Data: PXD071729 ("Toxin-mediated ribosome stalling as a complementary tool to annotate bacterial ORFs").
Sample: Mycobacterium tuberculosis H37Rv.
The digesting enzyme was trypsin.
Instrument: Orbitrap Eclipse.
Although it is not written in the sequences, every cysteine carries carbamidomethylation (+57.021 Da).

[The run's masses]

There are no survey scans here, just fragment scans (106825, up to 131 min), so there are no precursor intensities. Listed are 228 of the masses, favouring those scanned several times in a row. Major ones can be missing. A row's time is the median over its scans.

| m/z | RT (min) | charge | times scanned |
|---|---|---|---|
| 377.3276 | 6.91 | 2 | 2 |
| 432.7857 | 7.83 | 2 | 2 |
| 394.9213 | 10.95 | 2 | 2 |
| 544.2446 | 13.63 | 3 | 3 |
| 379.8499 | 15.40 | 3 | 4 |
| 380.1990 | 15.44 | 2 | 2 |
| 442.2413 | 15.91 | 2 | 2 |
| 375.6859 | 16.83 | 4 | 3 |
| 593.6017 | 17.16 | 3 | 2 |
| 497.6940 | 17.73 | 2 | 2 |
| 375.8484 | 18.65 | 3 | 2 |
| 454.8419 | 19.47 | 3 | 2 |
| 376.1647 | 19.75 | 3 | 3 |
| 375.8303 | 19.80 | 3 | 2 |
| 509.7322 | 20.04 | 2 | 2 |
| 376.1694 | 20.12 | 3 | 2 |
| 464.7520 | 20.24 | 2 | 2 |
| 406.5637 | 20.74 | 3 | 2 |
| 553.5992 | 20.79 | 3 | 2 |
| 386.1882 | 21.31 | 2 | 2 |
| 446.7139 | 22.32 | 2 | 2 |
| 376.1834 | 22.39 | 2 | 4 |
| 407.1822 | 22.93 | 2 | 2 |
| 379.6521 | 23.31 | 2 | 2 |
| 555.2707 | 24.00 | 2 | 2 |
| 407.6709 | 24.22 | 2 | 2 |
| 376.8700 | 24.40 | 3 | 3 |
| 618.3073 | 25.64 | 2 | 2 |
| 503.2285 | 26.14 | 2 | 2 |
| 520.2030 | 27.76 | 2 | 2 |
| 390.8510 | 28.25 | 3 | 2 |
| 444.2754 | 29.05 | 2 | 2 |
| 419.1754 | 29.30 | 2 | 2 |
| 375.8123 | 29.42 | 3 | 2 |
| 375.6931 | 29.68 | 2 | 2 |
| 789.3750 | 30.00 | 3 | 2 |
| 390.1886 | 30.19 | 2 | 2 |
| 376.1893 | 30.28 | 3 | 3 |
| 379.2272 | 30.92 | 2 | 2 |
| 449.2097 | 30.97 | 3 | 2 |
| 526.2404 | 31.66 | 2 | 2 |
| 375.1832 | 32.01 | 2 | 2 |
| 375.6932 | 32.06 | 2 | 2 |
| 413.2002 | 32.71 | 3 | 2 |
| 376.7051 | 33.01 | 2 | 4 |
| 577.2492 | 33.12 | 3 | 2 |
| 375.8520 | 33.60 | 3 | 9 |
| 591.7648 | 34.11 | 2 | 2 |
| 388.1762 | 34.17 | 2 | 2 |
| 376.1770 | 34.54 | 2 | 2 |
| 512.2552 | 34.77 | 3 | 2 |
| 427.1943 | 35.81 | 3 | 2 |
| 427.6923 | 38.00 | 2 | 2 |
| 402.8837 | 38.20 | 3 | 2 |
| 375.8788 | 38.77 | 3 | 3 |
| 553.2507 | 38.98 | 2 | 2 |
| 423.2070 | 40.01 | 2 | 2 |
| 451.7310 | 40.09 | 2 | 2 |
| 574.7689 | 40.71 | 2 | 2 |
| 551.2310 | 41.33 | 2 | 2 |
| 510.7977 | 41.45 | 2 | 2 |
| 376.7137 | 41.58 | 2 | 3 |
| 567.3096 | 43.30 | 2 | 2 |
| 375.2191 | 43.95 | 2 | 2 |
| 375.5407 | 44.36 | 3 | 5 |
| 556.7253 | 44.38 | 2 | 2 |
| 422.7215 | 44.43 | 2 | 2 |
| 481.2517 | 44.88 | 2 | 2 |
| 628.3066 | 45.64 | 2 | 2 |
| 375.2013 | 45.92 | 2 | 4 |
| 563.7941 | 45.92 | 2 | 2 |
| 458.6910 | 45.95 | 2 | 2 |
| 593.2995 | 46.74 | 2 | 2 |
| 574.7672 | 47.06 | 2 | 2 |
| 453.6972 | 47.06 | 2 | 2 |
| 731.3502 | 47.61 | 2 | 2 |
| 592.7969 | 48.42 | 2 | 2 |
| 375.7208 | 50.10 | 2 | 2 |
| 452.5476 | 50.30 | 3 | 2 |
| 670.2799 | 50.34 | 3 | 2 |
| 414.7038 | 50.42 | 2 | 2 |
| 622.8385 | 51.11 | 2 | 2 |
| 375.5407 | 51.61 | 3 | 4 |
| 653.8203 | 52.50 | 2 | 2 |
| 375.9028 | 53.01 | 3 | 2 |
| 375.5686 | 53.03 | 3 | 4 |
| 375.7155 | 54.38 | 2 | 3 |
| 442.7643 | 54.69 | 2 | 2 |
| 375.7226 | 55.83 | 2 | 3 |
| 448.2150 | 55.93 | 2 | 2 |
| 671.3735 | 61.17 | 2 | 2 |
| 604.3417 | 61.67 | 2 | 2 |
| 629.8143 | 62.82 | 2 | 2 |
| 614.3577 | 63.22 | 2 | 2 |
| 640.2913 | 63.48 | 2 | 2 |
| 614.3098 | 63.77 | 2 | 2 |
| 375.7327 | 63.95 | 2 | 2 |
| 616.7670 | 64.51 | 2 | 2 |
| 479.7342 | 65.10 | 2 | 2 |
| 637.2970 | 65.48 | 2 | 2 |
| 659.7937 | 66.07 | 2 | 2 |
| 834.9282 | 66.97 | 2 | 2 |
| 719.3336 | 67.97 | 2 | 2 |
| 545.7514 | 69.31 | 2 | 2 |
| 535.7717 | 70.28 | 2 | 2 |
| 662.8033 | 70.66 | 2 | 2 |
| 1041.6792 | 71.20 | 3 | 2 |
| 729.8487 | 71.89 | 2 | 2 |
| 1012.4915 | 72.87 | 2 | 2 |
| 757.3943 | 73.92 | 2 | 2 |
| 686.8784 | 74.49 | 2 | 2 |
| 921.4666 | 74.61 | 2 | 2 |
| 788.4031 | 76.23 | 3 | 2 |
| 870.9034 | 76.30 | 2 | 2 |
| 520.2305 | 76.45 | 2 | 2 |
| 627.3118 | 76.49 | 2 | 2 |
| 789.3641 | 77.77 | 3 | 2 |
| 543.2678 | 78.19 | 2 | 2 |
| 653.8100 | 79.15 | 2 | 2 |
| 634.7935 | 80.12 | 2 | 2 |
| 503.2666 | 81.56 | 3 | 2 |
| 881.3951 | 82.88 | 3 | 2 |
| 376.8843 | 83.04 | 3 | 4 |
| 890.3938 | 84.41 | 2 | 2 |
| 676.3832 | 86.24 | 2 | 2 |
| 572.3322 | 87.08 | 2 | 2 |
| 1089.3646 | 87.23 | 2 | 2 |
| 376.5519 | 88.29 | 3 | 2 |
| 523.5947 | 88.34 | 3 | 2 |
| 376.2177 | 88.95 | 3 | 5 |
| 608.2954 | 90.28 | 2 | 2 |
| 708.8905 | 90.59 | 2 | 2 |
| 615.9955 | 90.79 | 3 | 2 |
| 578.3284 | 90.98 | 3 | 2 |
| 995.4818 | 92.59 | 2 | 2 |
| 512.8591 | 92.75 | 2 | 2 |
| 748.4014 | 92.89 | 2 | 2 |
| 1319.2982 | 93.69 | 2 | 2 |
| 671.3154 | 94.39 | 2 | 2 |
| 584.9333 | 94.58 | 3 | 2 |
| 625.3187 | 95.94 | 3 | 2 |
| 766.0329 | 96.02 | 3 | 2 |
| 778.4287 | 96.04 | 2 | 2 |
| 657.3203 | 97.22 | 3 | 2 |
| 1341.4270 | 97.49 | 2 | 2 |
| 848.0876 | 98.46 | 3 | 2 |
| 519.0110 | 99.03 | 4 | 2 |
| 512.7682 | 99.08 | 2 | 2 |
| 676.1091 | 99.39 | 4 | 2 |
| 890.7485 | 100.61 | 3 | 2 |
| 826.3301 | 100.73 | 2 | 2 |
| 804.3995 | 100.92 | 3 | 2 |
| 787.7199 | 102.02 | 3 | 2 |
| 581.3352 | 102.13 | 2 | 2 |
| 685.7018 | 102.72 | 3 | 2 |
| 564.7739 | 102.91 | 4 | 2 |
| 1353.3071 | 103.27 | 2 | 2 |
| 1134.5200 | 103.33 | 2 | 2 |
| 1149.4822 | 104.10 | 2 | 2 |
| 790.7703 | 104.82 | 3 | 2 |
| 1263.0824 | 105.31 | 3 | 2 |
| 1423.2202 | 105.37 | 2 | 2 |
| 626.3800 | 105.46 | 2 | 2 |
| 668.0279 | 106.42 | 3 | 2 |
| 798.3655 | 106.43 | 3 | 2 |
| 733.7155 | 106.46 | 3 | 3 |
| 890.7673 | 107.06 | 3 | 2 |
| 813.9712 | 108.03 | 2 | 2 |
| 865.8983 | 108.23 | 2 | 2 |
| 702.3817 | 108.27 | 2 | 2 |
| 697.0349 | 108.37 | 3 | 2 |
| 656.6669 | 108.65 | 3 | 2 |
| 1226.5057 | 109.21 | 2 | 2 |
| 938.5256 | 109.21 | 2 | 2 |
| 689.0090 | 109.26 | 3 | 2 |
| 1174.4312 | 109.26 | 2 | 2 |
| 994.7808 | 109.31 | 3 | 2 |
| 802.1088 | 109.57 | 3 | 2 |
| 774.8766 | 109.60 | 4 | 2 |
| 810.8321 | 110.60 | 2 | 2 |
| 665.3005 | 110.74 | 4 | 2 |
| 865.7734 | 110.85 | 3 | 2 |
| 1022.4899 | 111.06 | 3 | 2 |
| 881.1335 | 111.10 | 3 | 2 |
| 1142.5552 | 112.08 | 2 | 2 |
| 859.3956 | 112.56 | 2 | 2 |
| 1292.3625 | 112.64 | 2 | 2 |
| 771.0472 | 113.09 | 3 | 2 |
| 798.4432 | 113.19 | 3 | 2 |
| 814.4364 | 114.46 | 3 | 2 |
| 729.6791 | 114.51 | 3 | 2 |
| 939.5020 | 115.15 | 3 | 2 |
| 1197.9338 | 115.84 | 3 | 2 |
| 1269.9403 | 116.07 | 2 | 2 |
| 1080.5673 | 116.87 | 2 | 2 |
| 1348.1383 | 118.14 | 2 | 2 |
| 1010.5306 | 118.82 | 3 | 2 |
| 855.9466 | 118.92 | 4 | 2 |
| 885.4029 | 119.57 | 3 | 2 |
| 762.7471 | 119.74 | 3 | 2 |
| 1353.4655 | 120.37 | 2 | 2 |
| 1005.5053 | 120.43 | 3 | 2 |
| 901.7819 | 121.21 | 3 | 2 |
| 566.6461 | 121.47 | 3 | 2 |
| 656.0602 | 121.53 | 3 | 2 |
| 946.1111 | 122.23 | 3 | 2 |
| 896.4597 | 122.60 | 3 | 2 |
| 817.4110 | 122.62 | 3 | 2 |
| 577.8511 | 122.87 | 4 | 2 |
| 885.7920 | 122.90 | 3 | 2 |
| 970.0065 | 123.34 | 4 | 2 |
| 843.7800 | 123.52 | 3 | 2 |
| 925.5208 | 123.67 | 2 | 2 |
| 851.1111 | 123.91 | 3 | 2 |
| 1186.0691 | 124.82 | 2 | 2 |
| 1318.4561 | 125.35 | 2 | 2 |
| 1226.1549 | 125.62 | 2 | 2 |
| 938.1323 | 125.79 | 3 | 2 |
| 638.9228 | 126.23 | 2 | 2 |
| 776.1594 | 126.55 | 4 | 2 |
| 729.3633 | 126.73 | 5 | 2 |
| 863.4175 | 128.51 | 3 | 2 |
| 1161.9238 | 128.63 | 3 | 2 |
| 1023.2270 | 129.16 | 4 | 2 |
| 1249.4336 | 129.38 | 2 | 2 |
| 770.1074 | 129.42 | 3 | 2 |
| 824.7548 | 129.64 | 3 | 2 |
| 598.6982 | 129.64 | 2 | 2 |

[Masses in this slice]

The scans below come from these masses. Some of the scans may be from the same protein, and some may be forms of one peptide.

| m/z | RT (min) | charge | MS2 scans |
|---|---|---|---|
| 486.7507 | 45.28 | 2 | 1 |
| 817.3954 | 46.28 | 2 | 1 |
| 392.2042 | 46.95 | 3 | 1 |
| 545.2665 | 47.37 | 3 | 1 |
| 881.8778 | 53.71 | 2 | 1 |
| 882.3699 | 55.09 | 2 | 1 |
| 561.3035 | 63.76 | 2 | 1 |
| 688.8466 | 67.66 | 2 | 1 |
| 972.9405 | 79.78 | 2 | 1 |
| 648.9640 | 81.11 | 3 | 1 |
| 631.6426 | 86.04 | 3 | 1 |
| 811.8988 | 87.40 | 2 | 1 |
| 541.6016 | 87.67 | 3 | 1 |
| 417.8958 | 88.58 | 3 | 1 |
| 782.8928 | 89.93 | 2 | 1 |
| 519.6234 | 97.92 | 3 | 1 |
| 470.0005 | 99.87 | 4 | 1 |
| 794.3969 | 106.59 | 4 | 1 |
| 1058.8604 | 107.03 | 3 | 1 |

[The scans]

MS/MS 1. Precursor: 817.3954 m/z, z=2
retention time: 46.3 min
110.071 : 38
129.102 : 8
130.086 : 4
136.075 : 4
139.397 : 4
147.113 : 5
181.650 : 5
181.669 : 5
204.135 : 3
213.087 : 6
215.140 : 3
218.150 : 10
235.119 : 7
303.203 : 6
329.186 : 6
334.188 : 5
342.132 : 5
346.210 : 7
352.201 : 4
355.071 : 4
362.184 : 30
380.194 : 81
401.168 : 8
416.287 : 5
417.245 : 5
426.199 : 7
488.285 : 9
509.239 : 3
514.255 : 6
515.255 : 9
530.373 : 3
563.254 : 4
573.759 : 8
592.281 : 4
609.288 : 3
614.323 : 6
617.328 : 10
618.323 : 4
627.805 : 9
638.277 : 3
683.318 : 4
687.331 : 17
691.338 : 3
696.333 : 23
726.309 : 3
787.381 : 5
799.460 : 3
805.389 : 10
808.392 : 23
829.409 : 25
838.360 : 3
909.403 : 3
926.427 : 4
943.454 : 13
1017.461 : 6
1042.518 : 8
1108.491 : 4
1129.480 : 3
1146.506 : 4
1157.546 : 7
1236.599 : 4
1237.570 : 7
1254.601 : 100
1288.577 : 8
Matched peaks:
ion	m/z
imm(H)	110.071
y1-18	129.102
y1-17	130.086
y1	147.113
internal PD	213.087
a2	215.140
y2	218.150
internal HP	235.119
y3-17	329.186
internal PDE	342.132
y3	346.210
a3	352.201
b3-18	362.184
b3	380.194
y4	417.245
internal PDVN	426.199
y5	488.285
b9^2	509.239
b10^2	573.759
b5	592.281
y6	617.328
y12^2	627.805
internal PDVNPD	638.277
y13-18^2	687.331
b6	691.338
y13^2	696.333
b7-18	787.381
b7	805.389
precursor-18^2	808.392
y8	829.409
y9-17	926.427
y9	943.454
b9	1017.461
y10	1042.518
b10-17	1129.480
b10	1146.506
y11	1157.546
y12-18	1236.599
y12-17	1237.570
y12	1254.601
b12	1288.577
First choice: ELHPDVNPDEAAQAK (99%)

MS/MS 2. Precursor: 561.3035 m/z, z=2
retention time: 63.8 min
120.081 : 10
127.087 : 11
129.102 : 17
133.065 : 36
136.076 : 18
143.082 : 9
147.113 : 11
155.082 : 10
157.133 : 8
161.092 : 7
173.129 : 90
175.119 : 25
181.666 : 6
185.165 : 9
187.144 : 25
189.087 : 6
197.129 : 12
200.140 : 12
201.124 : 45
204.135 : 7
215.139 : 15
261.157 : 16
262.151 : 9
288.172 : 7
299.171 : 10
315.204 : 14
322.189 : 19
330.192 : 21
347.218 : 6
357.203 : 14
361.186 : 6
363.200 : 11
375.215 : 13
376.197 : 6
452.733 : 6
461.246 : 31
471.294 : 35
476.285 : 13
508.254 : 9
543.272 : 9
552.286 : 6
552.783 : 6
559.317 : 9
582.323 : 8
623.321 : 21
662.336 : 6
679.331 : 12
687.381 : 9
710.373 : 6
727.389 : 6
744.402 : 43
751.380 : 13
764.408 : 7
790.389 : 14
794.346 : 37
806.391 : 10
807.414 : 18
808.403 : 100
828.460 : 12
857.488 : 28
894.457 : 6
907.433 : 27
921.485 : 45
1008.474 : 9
Matched peaks:
ion	m/z
a2	173.129
y1	175.119
b2	201.124
y2	262.151
internal LGQ	299.171
y3	363.200
y6^2	376.197
y8-17^2	452.733
y8^2	461.246
y4	476.285
b6-64	582.323
y5	623.321
y6-64	687.381
y7-64	744.402
y6	751.380
y7-18	790.389
y7	808.403
y8-64	857.488
y8	921.485
First choice: SLLGQM[Oxidation]LTSR (99%)

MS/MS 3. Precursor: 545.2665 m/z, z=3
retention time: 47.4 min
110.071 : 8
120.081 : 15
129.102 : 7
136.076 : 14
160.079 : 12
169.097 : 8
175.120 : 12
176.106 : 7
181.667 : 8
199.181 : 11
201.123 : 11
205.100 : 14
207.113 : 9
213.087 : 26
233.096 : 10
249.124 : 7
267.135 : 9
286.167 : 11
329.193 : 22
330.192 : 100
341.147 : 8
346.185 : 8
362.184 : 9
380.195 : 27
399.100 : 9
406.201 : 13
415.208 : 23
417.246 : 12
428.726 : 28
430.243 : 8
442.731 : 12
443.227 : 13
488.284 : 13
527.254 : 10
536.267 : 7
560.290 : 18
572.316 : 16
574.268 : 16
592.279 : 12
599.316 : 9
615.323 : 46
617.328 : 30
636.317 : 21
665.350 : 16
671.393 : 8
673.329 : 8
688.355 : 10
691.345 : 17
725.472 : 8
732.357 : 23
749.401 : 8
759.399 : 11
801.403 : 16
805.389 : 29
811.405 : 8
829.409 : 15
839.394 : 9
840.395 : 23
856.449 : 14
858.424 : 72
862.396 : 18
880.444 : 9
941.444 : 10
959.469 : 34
Same neutral mass as scan 1, in a different charge state. Shared peaks include scan 1's b3, b5, b6, b7, y4, y5, y6 and y8.
Matched peaks:
ion	m/z
imm(H)	110.071
y1-18	129.102
y2-17	201.123
b3-18	362.184
b3	380.195
y8-18^2	406.201
y8^2	415.208
y4	417.246
y5	488.284
b5-18	574.268
b5	592.279
y6-18	599.316
y6	617.328
b6-18	673.329
b6	691.345
y7	732.357
b7	805.389
y8-18	811.405
y8	829.409
First choice: ELHPDVNPDEAAQAK (99%)
Probably co-isolated: MTGWGQTGPR/2 at m/z 545.76, with y1 175.120, b2 233.096, y3 329.193, y4 430.243, y6 615.323, y7 801.403, y8 858.424, y9 959.469

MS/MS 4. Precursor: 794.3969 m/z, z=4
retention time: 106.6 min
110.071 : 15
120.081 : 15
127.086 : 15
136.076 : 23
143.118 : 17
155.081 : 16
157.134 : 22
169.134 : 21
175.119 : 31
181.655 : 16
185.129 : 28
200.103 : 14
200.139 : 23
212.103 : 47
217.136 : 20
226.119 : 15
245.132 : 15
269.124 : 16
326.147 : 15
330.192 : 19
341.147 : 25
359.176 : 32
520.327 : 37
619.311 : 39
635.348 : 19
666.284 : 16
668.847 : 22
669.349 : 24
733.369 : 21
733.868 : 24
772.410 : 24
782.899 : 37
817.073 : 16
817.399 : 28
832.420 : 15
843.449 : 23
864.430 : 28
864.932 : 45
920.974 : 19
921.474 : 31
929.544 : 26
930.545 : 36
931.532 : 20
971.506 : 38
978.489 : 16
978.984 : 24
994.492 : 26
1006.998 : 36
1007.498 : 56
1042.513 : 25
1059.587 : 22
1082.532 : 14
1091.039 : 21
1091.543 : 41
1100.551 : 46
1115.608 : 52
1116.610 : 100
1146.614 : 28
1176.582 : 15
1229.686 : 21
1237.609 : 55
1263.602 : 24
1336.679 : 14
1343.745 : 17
Matched peaks:
ion	m/z
imm(H)	110.071
imm(F)	120.081
internal GP-28	127.086
imm(Y)	136.076
internal GP	155.081
a2	157.134
y1	175.119
b2	185.129
internal AQ	200.103
internal GPG	212.103
internal GPA	226.119
internal GPGG	269.124
internal PAGD	341.147
y4	520.327
y10^2	619.311
y5	635.348
y11^2	668.847
b7	669.349
y12^2	733.369
y12^2+i	733.868
y6	772.410
y13^2	782.899
y23^3	817.073
y7	843.449
y14^2	864.430
y14^2+i	864.932
y15^2	920.974
y15^2+i	921.474
y8	971.506
y16^2	978.489
y16^2+i	978.984
b12	994.492
y17^2	1006.998
y17^2+i	1007.498
y18^2	1042.513
y9-18	1082.532
y19^2	1091.039
b13	1091.543
y9	1100.551
y22^2	1176.582
y10	1237.609
y11	1336.679
First choice: LAAQGEVGPGGGPAGDLYVEVHEQAHDVFVR (99%)

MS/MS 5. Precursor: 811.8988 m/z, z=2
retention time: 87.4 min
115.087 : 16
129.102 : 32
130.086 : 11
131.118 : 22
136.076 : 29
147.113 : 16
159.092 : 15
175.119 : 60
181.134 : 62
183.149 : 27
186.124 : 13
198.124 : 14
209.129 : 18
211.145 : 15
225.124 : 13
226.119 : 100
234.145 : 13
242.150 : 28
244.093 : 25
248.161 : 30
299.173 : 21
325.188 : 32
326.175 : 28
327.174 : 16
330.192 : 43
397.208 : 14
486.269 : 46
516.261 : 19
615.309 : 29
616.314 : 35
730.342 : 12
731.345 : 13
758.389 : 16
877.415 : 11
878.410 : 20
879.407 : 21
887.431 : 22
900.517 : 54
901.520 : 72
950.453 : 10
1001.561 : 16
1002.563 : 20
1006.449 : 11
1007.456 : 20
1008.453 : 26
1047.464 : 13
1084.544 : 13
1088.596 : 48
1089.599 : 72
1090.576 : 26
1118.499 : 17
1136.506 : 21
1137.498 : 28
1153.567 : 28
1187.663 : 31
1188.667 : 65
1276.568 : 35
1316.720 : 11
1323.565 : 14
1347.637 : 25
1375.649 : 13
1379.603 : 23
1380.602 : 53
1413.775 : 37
Matched peaks:
ion	m/z
y1-18	129.102
y1-17	130.086
y1	147.113
y2	248.161
b4	516.261
b6	758.389
b7	887.431
b8	1047.464
b9	1118.499
b11	1276.568
a12	1347.637
b12	1375.649
First choice: MRLDLEECATGVTK (90%)
Probably co-isolated: IQGWEEFDEPVDR/2 at m/z 810.37, with y1 175.119, b2 242.150, b3 299.173, y4 486.269, y5 615.309, y6 730.342, y8 1006.449

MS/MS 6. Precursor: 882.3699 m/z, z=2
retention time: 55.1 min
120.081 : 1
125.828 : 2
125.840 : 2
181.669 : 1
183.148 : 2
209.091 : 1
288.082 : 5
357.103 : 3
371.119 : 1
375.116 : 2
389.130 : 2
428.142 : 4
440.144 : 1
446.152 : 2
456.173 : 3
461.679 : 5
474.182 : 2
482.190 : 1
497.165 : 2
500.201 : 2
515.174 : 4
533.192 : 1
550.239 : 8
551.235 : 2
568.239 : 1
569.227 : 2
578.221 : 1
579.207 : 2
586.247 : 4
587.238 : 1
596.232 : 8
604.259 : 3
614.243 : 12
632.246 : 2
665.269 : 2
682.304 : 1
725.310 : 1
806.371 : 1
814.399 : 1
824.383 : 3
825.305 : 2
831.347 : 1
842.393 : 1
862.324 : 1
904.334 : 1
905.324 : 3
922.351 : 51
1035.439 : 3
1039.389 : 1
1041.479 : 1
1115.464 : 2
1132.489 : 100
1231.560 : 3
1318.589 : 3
Matched peaks:
ion	m/z
internal N[Deamidated]GD	288.082
internal N[Deamidated]GDS	375.116
internal TN[Deamidated]GD	389.130
b5-18	428.142
b5	446.152
y8^2	461.679
b6-18	515.174
b6	533.192
y5	550.239
a7	604.259
b7-18	614.243
b7	632.246
y6	665.269
a9	814.399
b9-18	824.383
y7	825.305
b9	842.393
y8-18	904.334
y8-17	905.324
y8	922.351
y9	1035.439
y10-17	1115.464
y10	1132.489
y11	1231.560
y12	1318.589
First choice: GTN[Deamidated]GDSVPIPCDTCGGR (90%)

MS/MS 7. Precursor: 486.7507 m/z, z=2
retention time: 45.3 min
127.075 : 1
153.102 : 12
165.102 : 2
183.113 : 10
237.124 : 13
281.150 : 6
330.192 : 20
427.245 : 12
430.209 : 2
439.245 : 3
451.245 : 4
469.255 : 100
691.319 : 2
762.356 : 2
Matched peaks:
ion	m/z
y9^2	430.209
y7	691.319
y8	762.356
First choice: IPAGVGDGMR (90%)

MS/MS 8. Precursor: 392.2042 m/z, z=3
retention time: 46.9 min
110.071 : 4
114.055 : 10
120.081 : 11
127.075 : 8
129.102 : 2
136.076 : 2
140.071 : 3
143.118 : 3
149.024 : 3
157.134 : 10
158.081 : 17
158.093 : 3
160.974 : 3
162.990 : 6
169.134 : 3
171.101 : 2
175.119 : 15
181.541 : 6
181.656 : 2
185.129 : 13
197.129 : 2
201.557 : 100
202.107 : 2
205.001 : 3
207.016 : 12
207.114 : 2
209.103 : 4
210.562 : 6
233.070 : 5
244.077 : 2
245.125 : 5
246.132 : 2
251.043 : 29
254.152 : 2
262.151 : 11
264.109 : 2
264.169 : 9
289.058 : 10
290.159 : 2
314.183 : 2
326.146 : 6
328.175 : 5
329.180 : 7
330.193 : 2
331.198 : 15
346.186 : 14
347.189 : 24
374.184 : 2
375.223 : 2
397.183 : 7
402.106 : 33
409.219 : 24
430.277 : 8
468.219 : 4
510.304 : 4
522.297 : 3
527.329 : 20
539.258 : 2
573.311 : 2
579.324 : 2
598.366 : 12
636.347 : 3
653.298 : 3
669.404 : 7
Matched peaks:
ion	m/z
imm(H)	110.071
imm(F)	120.081
y1-17	158.093
y1	175.119
y2-17	245.125
y2	262.151
b3	326.146
b4	397.183
y3	409.219
b5	468.219
b6	539.258
y5	579.324
y6	636.347
b8	653.298
First choice: STHAAAGGLFSR (99%)

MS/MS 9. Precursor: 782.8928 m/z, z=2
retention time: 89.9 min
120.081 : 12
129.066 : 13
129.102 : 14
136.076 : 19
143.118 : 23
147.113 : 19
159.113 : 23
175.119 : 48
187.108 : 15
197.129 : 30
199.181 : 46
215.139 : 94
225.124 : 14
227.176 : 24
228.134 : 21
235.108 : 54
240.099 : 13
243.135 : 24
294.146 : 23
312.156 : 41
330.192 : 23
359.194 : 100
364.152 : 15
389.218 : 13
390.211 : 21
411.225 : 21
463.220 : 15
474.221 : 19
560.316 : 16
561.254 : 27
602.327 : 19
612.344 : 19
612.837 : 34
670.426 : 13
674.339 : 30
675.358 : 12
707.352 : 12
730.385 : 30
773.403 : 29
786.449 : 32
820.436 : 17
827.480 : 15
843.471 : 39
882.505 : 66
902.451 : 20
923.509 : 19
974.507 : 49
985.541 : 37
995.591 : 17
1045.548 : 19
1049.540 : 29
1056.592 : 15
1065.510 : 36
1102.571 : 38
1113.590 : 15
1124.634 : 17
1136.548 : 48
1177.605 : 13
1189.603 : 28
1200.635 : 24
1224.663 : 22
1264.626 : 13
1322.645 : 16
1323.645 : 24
Matched peaks:
ion	m/z
y1-18	129.102
imm(Y)	136.076
y1	147.113
a2	215.139
b2-18	225.124
b2	243.135
b3-18	312.156
y3	359.194
internal AYE	364.152
b4-18	411.225
internal VAYE	463.220
y4	474.221
y5	561.254
y6	674.339
y7	773.403
y8	902.451
y9	1065.510
y10	1136.548
y12	1322.645
y12+i	1323.645
First choice: EISVAYEVLSDPDK (99%)
Probably co-isolated: DFNSGAMIQNVVDR/2 at m/z 783.37, with y1 175.119, y3 389.218, y5 602.327, y6 730.385, y7 843.471, y8 974.507, y9 1045.548, y10 1102.571, y11 1189.603

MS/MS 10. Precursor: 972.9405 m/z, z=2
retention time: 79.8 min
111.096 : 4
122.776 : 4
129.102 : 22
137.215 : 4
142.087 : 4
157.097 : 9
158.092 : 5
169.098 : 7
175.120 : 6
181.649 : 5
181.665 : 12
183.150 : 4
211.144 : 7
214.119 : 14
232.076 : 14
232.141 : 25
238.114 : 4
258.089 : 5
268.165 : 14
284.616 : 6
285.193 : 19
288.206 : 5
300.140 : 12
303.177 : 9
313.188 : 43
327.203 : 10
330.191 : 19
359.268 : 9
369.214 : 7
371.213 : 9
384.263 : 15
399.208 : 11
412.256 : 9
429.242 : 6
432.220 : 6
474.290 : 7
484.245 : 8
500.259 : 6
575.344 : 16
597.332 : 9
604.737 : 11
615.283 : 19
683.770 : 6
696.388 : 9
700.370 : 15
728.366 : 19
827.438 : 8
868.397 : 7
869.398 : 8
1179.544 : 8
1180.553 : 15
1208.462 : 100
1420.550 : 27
Matched peaks:
ion	m/z
a2	129.102
b2	157.097
y1-17	158.092
y1	175.120
internal IP-28	183.150
internal IP	211.144
b3	214.119
y2	232.141
internal PC	258.089
a4	285.193
b4	313.188
a5	384.263
b5	412.256
y10^2	604.737
y10	1208.462
y12	1420.550
First choice: GVGVVIPDPCQQCMGDGR (90%)

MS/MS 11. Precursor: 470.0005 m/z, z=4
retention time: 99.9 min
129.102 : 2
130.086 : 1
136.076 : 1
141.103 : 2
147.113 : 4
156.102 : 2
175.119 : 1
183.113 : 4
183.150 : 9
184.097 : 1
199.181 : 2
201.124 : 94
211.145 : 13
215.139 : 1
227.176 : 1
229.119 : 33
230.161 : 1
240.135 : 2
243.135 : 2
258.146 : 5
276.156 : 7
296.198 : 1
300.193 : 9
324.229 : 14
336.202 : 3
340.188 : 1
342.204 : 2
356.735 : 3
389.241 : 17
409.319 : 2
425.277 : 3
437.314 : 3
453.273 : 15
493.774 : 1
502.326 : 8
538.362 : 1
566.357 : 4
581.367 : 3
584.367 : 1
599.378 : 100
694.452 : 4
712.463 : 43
Matched peaks:
ion	m/z
imm(Y)	136.076
y1	175.119
a2	215.139
y3^2	230.161
b2	243.135
y5^2	336.202
y8^2	493.774
First choice: EISVAYEVLSDPDKRR (90%)

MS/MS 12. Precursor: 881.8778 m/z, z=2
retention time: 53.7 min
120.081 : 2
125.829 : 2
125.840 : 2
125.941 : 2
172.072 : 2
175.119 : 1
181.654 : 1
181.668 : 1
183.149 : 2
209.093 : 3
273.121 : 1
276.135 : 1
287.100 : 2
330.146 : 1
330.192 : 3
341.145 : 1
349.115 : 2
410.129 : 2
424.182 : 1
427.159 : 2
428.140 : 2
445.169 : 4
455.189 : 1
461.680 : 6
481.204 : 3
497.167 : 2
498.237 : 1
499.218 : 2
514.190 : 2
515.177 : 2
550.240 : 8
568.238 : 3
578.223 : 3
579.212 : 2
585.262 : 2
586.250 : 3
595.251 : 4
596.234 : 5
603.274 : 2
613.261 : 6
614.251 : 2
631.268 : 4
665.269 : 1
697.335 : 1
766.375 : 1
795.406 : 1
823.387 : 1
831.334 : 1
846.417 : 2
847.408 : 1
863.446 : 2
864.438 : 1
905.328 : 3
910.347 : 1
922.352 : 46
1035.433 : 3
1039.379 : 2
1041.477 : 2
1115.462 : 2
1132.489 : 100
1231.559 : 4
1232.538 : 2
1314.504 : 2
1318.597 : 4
Compared with scan 6, the neutral mass is about 0.98 Da lighter. Shared peaks include that scan's y5, y6, y8, y8^2, y9, y10, y11 and y12. Moved by the same mass: scan 6's b5 to 445.169, b7 to 631.268.
Matched peaks:
ion	m/z
internal NG	172.072
y1	175.119
b3	273.121
internal NGD	287.100
b4	330.146
b5-18	427.159
b5-17	428.140
b5	445.169
y8^2	461.680
b6-18	514.190
b6-17	515.177
y5	550.240
a7	603.274
b7-18	613.261
b7-17	614.251
b7	631.268
y6	665.269
b9-18	823.387
y8-17	905.328
y8	922.352
y9	1035.433
y10-17	1115.462
y10	1132.489
y11	1231.559
y12	1318.597
First choice: GTNGDSVPIPCDTCGGR (99%)

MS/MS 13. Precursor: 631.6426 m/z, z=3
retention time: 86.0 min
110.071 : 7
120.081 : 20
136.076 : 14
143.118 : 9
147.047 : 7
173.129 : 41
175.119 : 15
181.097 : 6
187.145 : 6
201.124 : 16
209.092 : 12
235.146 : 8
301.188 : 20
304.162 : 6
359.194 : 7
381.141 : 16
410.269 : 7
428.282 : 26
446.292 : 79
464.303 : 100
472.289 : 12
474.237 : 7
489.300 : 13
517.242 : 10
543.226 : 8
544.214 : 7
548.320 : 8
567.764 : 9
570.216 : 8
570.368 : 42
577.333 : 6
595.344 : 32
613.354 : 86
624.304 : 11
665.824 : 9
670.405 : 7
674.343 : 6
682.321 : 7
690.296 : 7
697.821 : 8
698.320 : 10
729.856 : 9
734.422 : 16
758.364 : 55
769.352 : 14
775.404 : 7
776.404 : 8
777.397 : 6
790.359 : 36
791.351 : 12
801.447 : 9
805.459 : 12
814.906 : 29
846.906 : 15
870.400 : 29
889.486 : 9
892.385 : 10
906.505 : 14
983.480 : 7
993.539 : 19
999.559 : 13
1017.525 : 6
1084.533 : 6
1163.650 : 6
Compared with scan 2, the neutral mass is about 771.31 Da heavier. The peaks in common include scan 2's b2 and y1. Moved by the same mass, divided by the ion's charge: scan 2's y8^2 to 846.906 (y14^2 here).
Matched peaks:
ion	m/z
a2	173.129
y1	175.119
b2	201.124
y8^2	517.242
y9^2	567.764
y10^2	624.304
y11-64^2	665.824
y11^2	697.821
y11^2+i	698.320
y13-64^2	758.364
y13^2	790.359
y14-64^2	814.906
y14^2	846.906
First choice: SLLGQM[Oxidation]LTSRPCPTCR (90%)

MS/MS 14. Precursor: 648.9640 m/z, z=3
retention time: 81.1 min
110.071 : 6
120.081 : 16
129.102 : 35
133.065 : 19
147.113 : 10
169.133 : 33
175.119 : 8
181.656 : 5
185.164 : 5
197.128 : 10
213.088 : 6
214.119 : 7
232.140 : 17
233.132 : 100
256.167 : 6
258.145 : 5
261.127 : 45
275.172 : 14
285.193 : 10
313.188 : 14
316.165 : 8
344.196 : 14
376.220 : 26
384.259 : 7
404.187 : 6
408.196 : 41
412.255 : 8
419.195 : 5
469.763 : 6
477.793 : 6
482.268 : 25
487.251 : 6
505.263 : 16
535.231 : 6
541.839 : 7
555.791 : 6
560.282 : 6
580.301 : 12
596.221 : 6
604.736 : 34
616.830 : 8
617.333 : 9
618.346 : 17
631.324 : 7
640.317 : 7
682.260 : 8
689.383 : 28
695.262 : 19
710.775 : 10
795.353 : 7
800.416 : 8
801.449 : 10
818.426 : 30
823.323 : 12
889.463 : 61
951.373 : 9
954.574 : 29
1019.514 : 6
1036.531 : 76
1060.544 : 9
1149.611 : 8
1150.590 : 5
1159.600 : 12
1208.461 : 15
Same neutral mass as scan 10, in a different charge state. The peaks in common include scan 10's b3, b4, b5, y1, y2, y10 and y10^2.
Matched peaks:
ion	m/z
a2	129.102
y1	175.119
b3	214.119
y2	232.140
a4	285.193
b4	313.188
a5	384.259
y4	404.187
b5	412.255
y5	535.231
y10-17^2	596.221
y10^2	604.736
y6	695.262
y12^2	710.775
y7	823.323
y8	951.373
y10	1208.461
First choice: GVGVVIPDPCQQCMGDGR (99%)

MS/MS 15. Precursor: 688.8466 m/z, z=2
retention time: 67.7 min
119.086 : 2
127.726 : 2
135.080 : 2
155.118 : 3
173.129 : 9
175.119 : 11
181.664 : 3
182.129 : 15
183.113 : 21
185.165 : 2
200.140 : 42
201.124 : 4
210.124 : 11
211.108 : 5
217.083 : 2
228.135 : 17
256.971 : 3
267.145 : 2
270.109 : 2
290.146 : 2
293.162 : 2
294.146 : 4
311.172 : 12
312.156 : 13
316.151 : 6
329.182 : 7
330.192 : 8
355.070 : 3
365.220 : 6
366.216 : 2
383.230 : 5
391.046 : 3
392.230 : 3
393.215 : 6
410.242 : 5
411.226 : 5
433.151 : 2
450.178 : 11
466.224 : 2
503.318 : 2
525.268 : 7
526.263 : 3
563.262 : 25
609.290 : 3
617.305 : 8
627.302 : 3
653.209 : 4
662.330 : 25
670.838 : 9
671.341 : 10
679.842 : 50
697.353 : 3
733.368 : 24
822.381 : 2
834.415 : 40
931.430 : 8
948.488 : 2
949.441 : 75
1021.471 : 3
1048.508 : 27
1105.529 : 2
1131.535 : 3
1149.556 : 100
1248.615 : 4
Matched peaks:
ion	m/z
internal VT-28	173.129
y1	175.119
internal VT-18	183.113
a2	200.140
internal VT	201.124
b2-18	210.124
b2-17	211.108
internal DT	217.083
b2	228.135
y2	290.146
b3-18	311.172
b3-17	312.156
internal TVD	316.151
b3	329.182
b4-18	410.242
b4-17	411.226
y3-17	433.151
y3	450.178
y8-18^2	466.224
b5-18	525.268
y4	563.262
b6-17	627.302
y5	662.330
precursor-18^2	679.842
b7-18	697.353
y6	733.368
y7	834.415
y8-18	931.430
y8	949.441
y9	1048.508
y10	1149.556
First choice: QVTVDTAVLCDR (99%)

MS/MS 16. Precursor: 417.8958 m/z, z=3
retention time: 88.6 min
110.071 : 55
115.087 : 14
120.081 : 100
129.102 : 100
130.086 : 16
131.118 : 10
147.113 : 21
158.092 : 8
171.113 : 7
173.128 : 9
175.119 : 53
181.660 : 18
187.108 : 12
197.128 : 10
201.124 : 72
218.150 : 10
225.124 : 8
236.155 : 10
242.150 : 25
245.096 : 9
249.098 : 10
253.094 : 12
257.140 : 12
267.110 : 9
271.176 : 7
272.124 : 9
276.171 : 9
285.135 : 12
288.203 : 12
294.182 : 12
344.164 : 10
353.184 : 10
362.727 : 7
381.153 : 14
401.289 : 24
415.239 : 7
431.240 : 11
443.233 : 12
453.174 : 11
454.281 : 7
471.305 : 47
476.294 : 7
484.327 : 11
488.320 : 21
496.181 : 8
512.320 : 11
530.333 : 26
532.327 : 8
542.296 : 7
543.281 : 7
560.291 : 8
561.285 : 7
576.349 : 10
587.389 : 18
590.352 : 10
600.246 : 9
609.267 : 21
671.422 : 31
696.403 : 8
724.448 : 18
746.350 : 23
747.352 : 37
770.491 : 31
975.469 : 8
Matched peaks:
ion	m/z
imm(H)	110.071
y1-17	158.092
y1	175.119
a2	201.124
y2-17	271.176
y2	288.203
internal DHQ	381.153
y3	401.289
internal DHQD	496.181
y4-18	512.320
y4	530.333
y9-17^2	561.285
b5	609.267
First choice: LDHQDIELLR (99%)

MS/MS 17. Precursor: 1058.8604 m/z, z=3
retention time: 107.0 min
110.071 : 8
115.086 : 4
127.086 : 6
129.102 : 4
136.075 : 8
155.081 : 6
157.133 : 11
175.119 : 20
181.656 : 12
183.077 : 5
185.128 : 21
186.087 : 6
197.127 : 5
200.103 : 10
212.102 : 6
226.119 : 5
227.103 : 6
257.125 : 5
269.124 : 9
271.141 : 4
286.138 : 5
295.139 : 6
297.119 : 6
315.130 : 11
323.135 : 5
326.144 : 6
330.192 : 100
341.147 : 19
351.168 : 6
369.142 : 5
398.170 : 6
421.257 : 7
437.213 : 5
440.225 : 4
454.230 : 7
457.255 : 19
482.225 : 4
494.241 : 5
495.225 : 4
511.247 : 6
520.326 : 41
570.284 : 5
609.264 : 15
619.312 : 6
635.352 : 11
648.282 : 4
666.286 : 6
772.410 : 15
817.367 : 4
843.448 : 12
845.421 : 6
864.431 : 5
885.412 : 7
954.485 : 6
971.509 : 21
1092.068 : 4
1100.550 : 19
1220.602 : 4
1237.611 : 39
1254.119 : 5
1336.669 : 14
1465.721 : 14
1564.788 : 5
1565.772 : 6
Same neutral mass as scan 4, in a different charge state and at about the same time. Shared peaks include scan 4's y6, y7, y8, y9, y10, y10^2, y11 and y14^2.
Matched peaks:
ion	m/z
imm(H)	110.071
internal GP-28	127.086
imm(Y)	136.075
internal GP	155.081
a2	157.133
y1	175.119
b2	185.128
internal QG	186.087
internal AQ	200.103
internal GPG	212.102
internal GPA	226.119
internal AQG	257.125
internal GPGG	269.124
internal AAQ	271.141
internal GEV	286.138
internal QGE-18	297.119
internal QGE	315.130
internal PAGD	341.147
y3	421.257
internal PGGGPA	437.213
internal PAGDL	454.230
y4	520.326
b6	570.284
y10^2	619.312
y5	635.352
y6	772.410
y7	843.448
y14^2	864.431
y8-17	954.485
y8	971.509
y9	1100.550
y10	1237.611
y11	1336.669
y12	1465.721
y13	1564.788
First choice: LAAQGEVGPGGGPAGDLYVEVHEQAHDVFVR (99%)

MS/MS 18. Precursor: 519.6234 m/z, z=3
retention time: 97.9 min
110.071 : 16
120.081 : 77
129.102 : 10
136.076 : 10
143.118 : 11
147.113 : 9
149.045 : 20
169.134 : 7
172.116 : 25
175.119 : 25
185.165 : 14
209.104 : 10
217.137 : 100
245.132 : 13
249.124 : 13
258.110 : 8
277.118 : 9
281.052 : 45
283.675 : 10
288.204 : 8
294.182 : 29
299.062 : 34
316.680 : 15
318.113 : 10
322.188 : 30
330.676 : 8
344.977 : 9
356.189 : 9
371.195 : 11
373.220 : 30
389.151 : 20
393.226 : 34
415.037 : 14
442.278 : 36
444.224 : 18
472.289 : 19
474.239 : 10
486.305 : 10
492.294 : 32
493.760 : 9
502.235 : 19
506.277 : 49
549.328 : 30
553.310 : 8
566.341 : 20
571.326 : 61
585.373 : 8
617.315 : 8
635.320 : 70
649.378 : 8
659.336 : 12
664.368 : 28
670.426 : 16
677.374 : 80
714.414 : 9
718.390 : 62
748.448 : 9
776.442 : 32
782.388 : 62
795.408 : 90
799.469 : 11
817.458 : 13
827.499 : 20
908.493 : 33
Matched peaks:
ion	m/z
imm(H)	110.071
y1	175.119
y3	373.220
b8^2	444.224
y4	472.289
b9^2	493.760
y6	670.426
y7	799.469
First choice: GDLHVHVEVVVPTR (90%)
Probably co-isolated: ALHAVGQVFEAM[Oxidation]IR/3 at m/z 519.95, with y2 288.204, b3 322.188, b4 393.226, b5 492.294, y4 506.277, y5 635.320, b7 677.374, b8 776.442, y6 782.388

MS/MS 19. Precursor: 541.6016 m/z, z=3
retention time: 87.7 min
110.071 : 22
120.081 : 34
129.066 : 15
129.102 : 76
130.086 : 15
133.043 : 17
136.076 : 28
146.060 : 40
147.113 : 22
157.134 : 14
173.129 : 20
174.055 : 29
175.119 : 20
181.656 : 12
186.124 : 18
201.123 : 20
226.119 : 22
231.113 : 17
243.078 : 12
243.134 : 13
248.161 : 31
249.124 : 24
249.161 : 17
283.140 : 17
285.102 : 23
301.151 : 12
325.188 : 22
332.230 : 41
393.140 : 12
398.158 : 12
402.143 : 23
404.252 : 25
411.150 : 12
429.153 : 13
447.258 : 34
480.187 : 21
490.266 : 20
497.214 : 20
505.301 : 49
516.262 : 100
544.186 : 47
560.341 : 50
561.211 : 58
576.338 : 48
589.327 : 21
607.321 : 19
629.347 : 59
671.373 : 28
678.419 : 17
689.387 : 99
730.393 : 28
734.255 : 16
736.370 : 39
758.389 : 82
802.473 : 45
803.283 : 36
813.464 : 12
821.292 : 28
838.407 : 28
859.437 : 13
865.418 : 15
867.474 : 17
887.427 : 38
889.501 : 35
Same neutral mass as scan 5, in a different charge state and at about the same time. The peaks in common include that scan's b4, b6, b7, y1 and y2.
Matched peaks:
ion	m/z
y1-18	129.102
y1-17	130.086
imm(C(cam))	133.043
y1	147.113
b3^2	201.123
y2	248.161
y4	404.252
y5	505.301
b4	516.262
y6	576.338
b5	629.347
a6	730.393
y7	736.370
b6	758.389
a7	859.437
y8	865.418
b7	887.427
First choice: MRLDLEECATGVTK (99%)

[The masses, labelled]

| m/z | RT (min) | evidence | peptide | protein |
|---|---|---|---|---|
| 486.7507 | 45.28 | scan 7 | IPAGVGDGMR | dnaJ2 |
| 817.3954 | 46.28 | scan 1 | ELHPDVNPDEAAQAK | dnaJ2 |
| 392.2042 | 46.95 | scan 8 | STHAAAGGLFSR | dnaJ2 |
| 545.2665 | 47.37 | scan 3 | ELHPDVNPDEAAQAK | dnaJ2 |
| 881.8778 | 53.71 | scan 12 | GTNGDSVPIPCDTCGGR | dnaJ2 |
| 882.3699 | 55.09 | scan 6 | GTN[Deamidated]GDSVPIPCDTCGGR | dnaJ2 |
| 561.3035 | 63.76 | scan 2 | SLLGQM[Oxidation]LTSR | dnaJ2 |
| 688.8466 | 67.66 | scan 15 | QVTVDTAVLCDR | dnaJ2 |
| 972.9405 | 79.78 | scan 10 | GVGVVIPDPCQQCMGDGR | dnaJ2 |
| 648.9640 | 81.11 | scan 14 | GVGVVIPDPCQQCMGDGR | dnaJ2 |
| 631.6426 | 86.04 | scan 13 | SLLGQM[Oxidation]LTSRPCPTCR | dnaJ2 |
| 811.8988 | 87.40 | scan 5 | MRLDLEECATGVTK | dnaJ2 |
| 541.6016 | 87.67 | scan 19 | MRLDLEECATGVTK | dnaJ2 |
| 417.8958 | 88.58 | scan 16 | LDHQDIELLR | dnaJ2 |
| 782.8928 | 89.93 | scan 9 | EISVAYEVLSDPDK | dnaJ2 |
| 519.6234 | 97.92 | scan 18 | GDLHVHVEVVVPTR | dnaJ2 |
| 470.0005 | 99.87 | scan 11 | EISVAYEVLSDPDKRR | dnaJ2 |
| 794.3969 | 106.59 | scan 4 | LAAQGEVGPGGGPAGDLYVEVHEQAHDVFVR | dnaJ2 |
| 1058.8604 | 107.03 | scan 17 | LAAQGEVGPGGGPAGDLYVEVHEQAHDVFVR | dnaJ2 |

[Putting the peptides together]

- Scans 1, 2, 3, 4, 5, 6, 7, 8, 9, 10, 11, 12, 13, 14, 15, 16, 17, 18 and 19: 14 peptides of Chaperone protein DnaJ 2 (dnaJ2, P9WNV7). These scans cover residues 30-44, 47-62, 122-147, 152-168, 177-210, 221-230, 233-263, 325-348 and 363-374 of its 382 residues.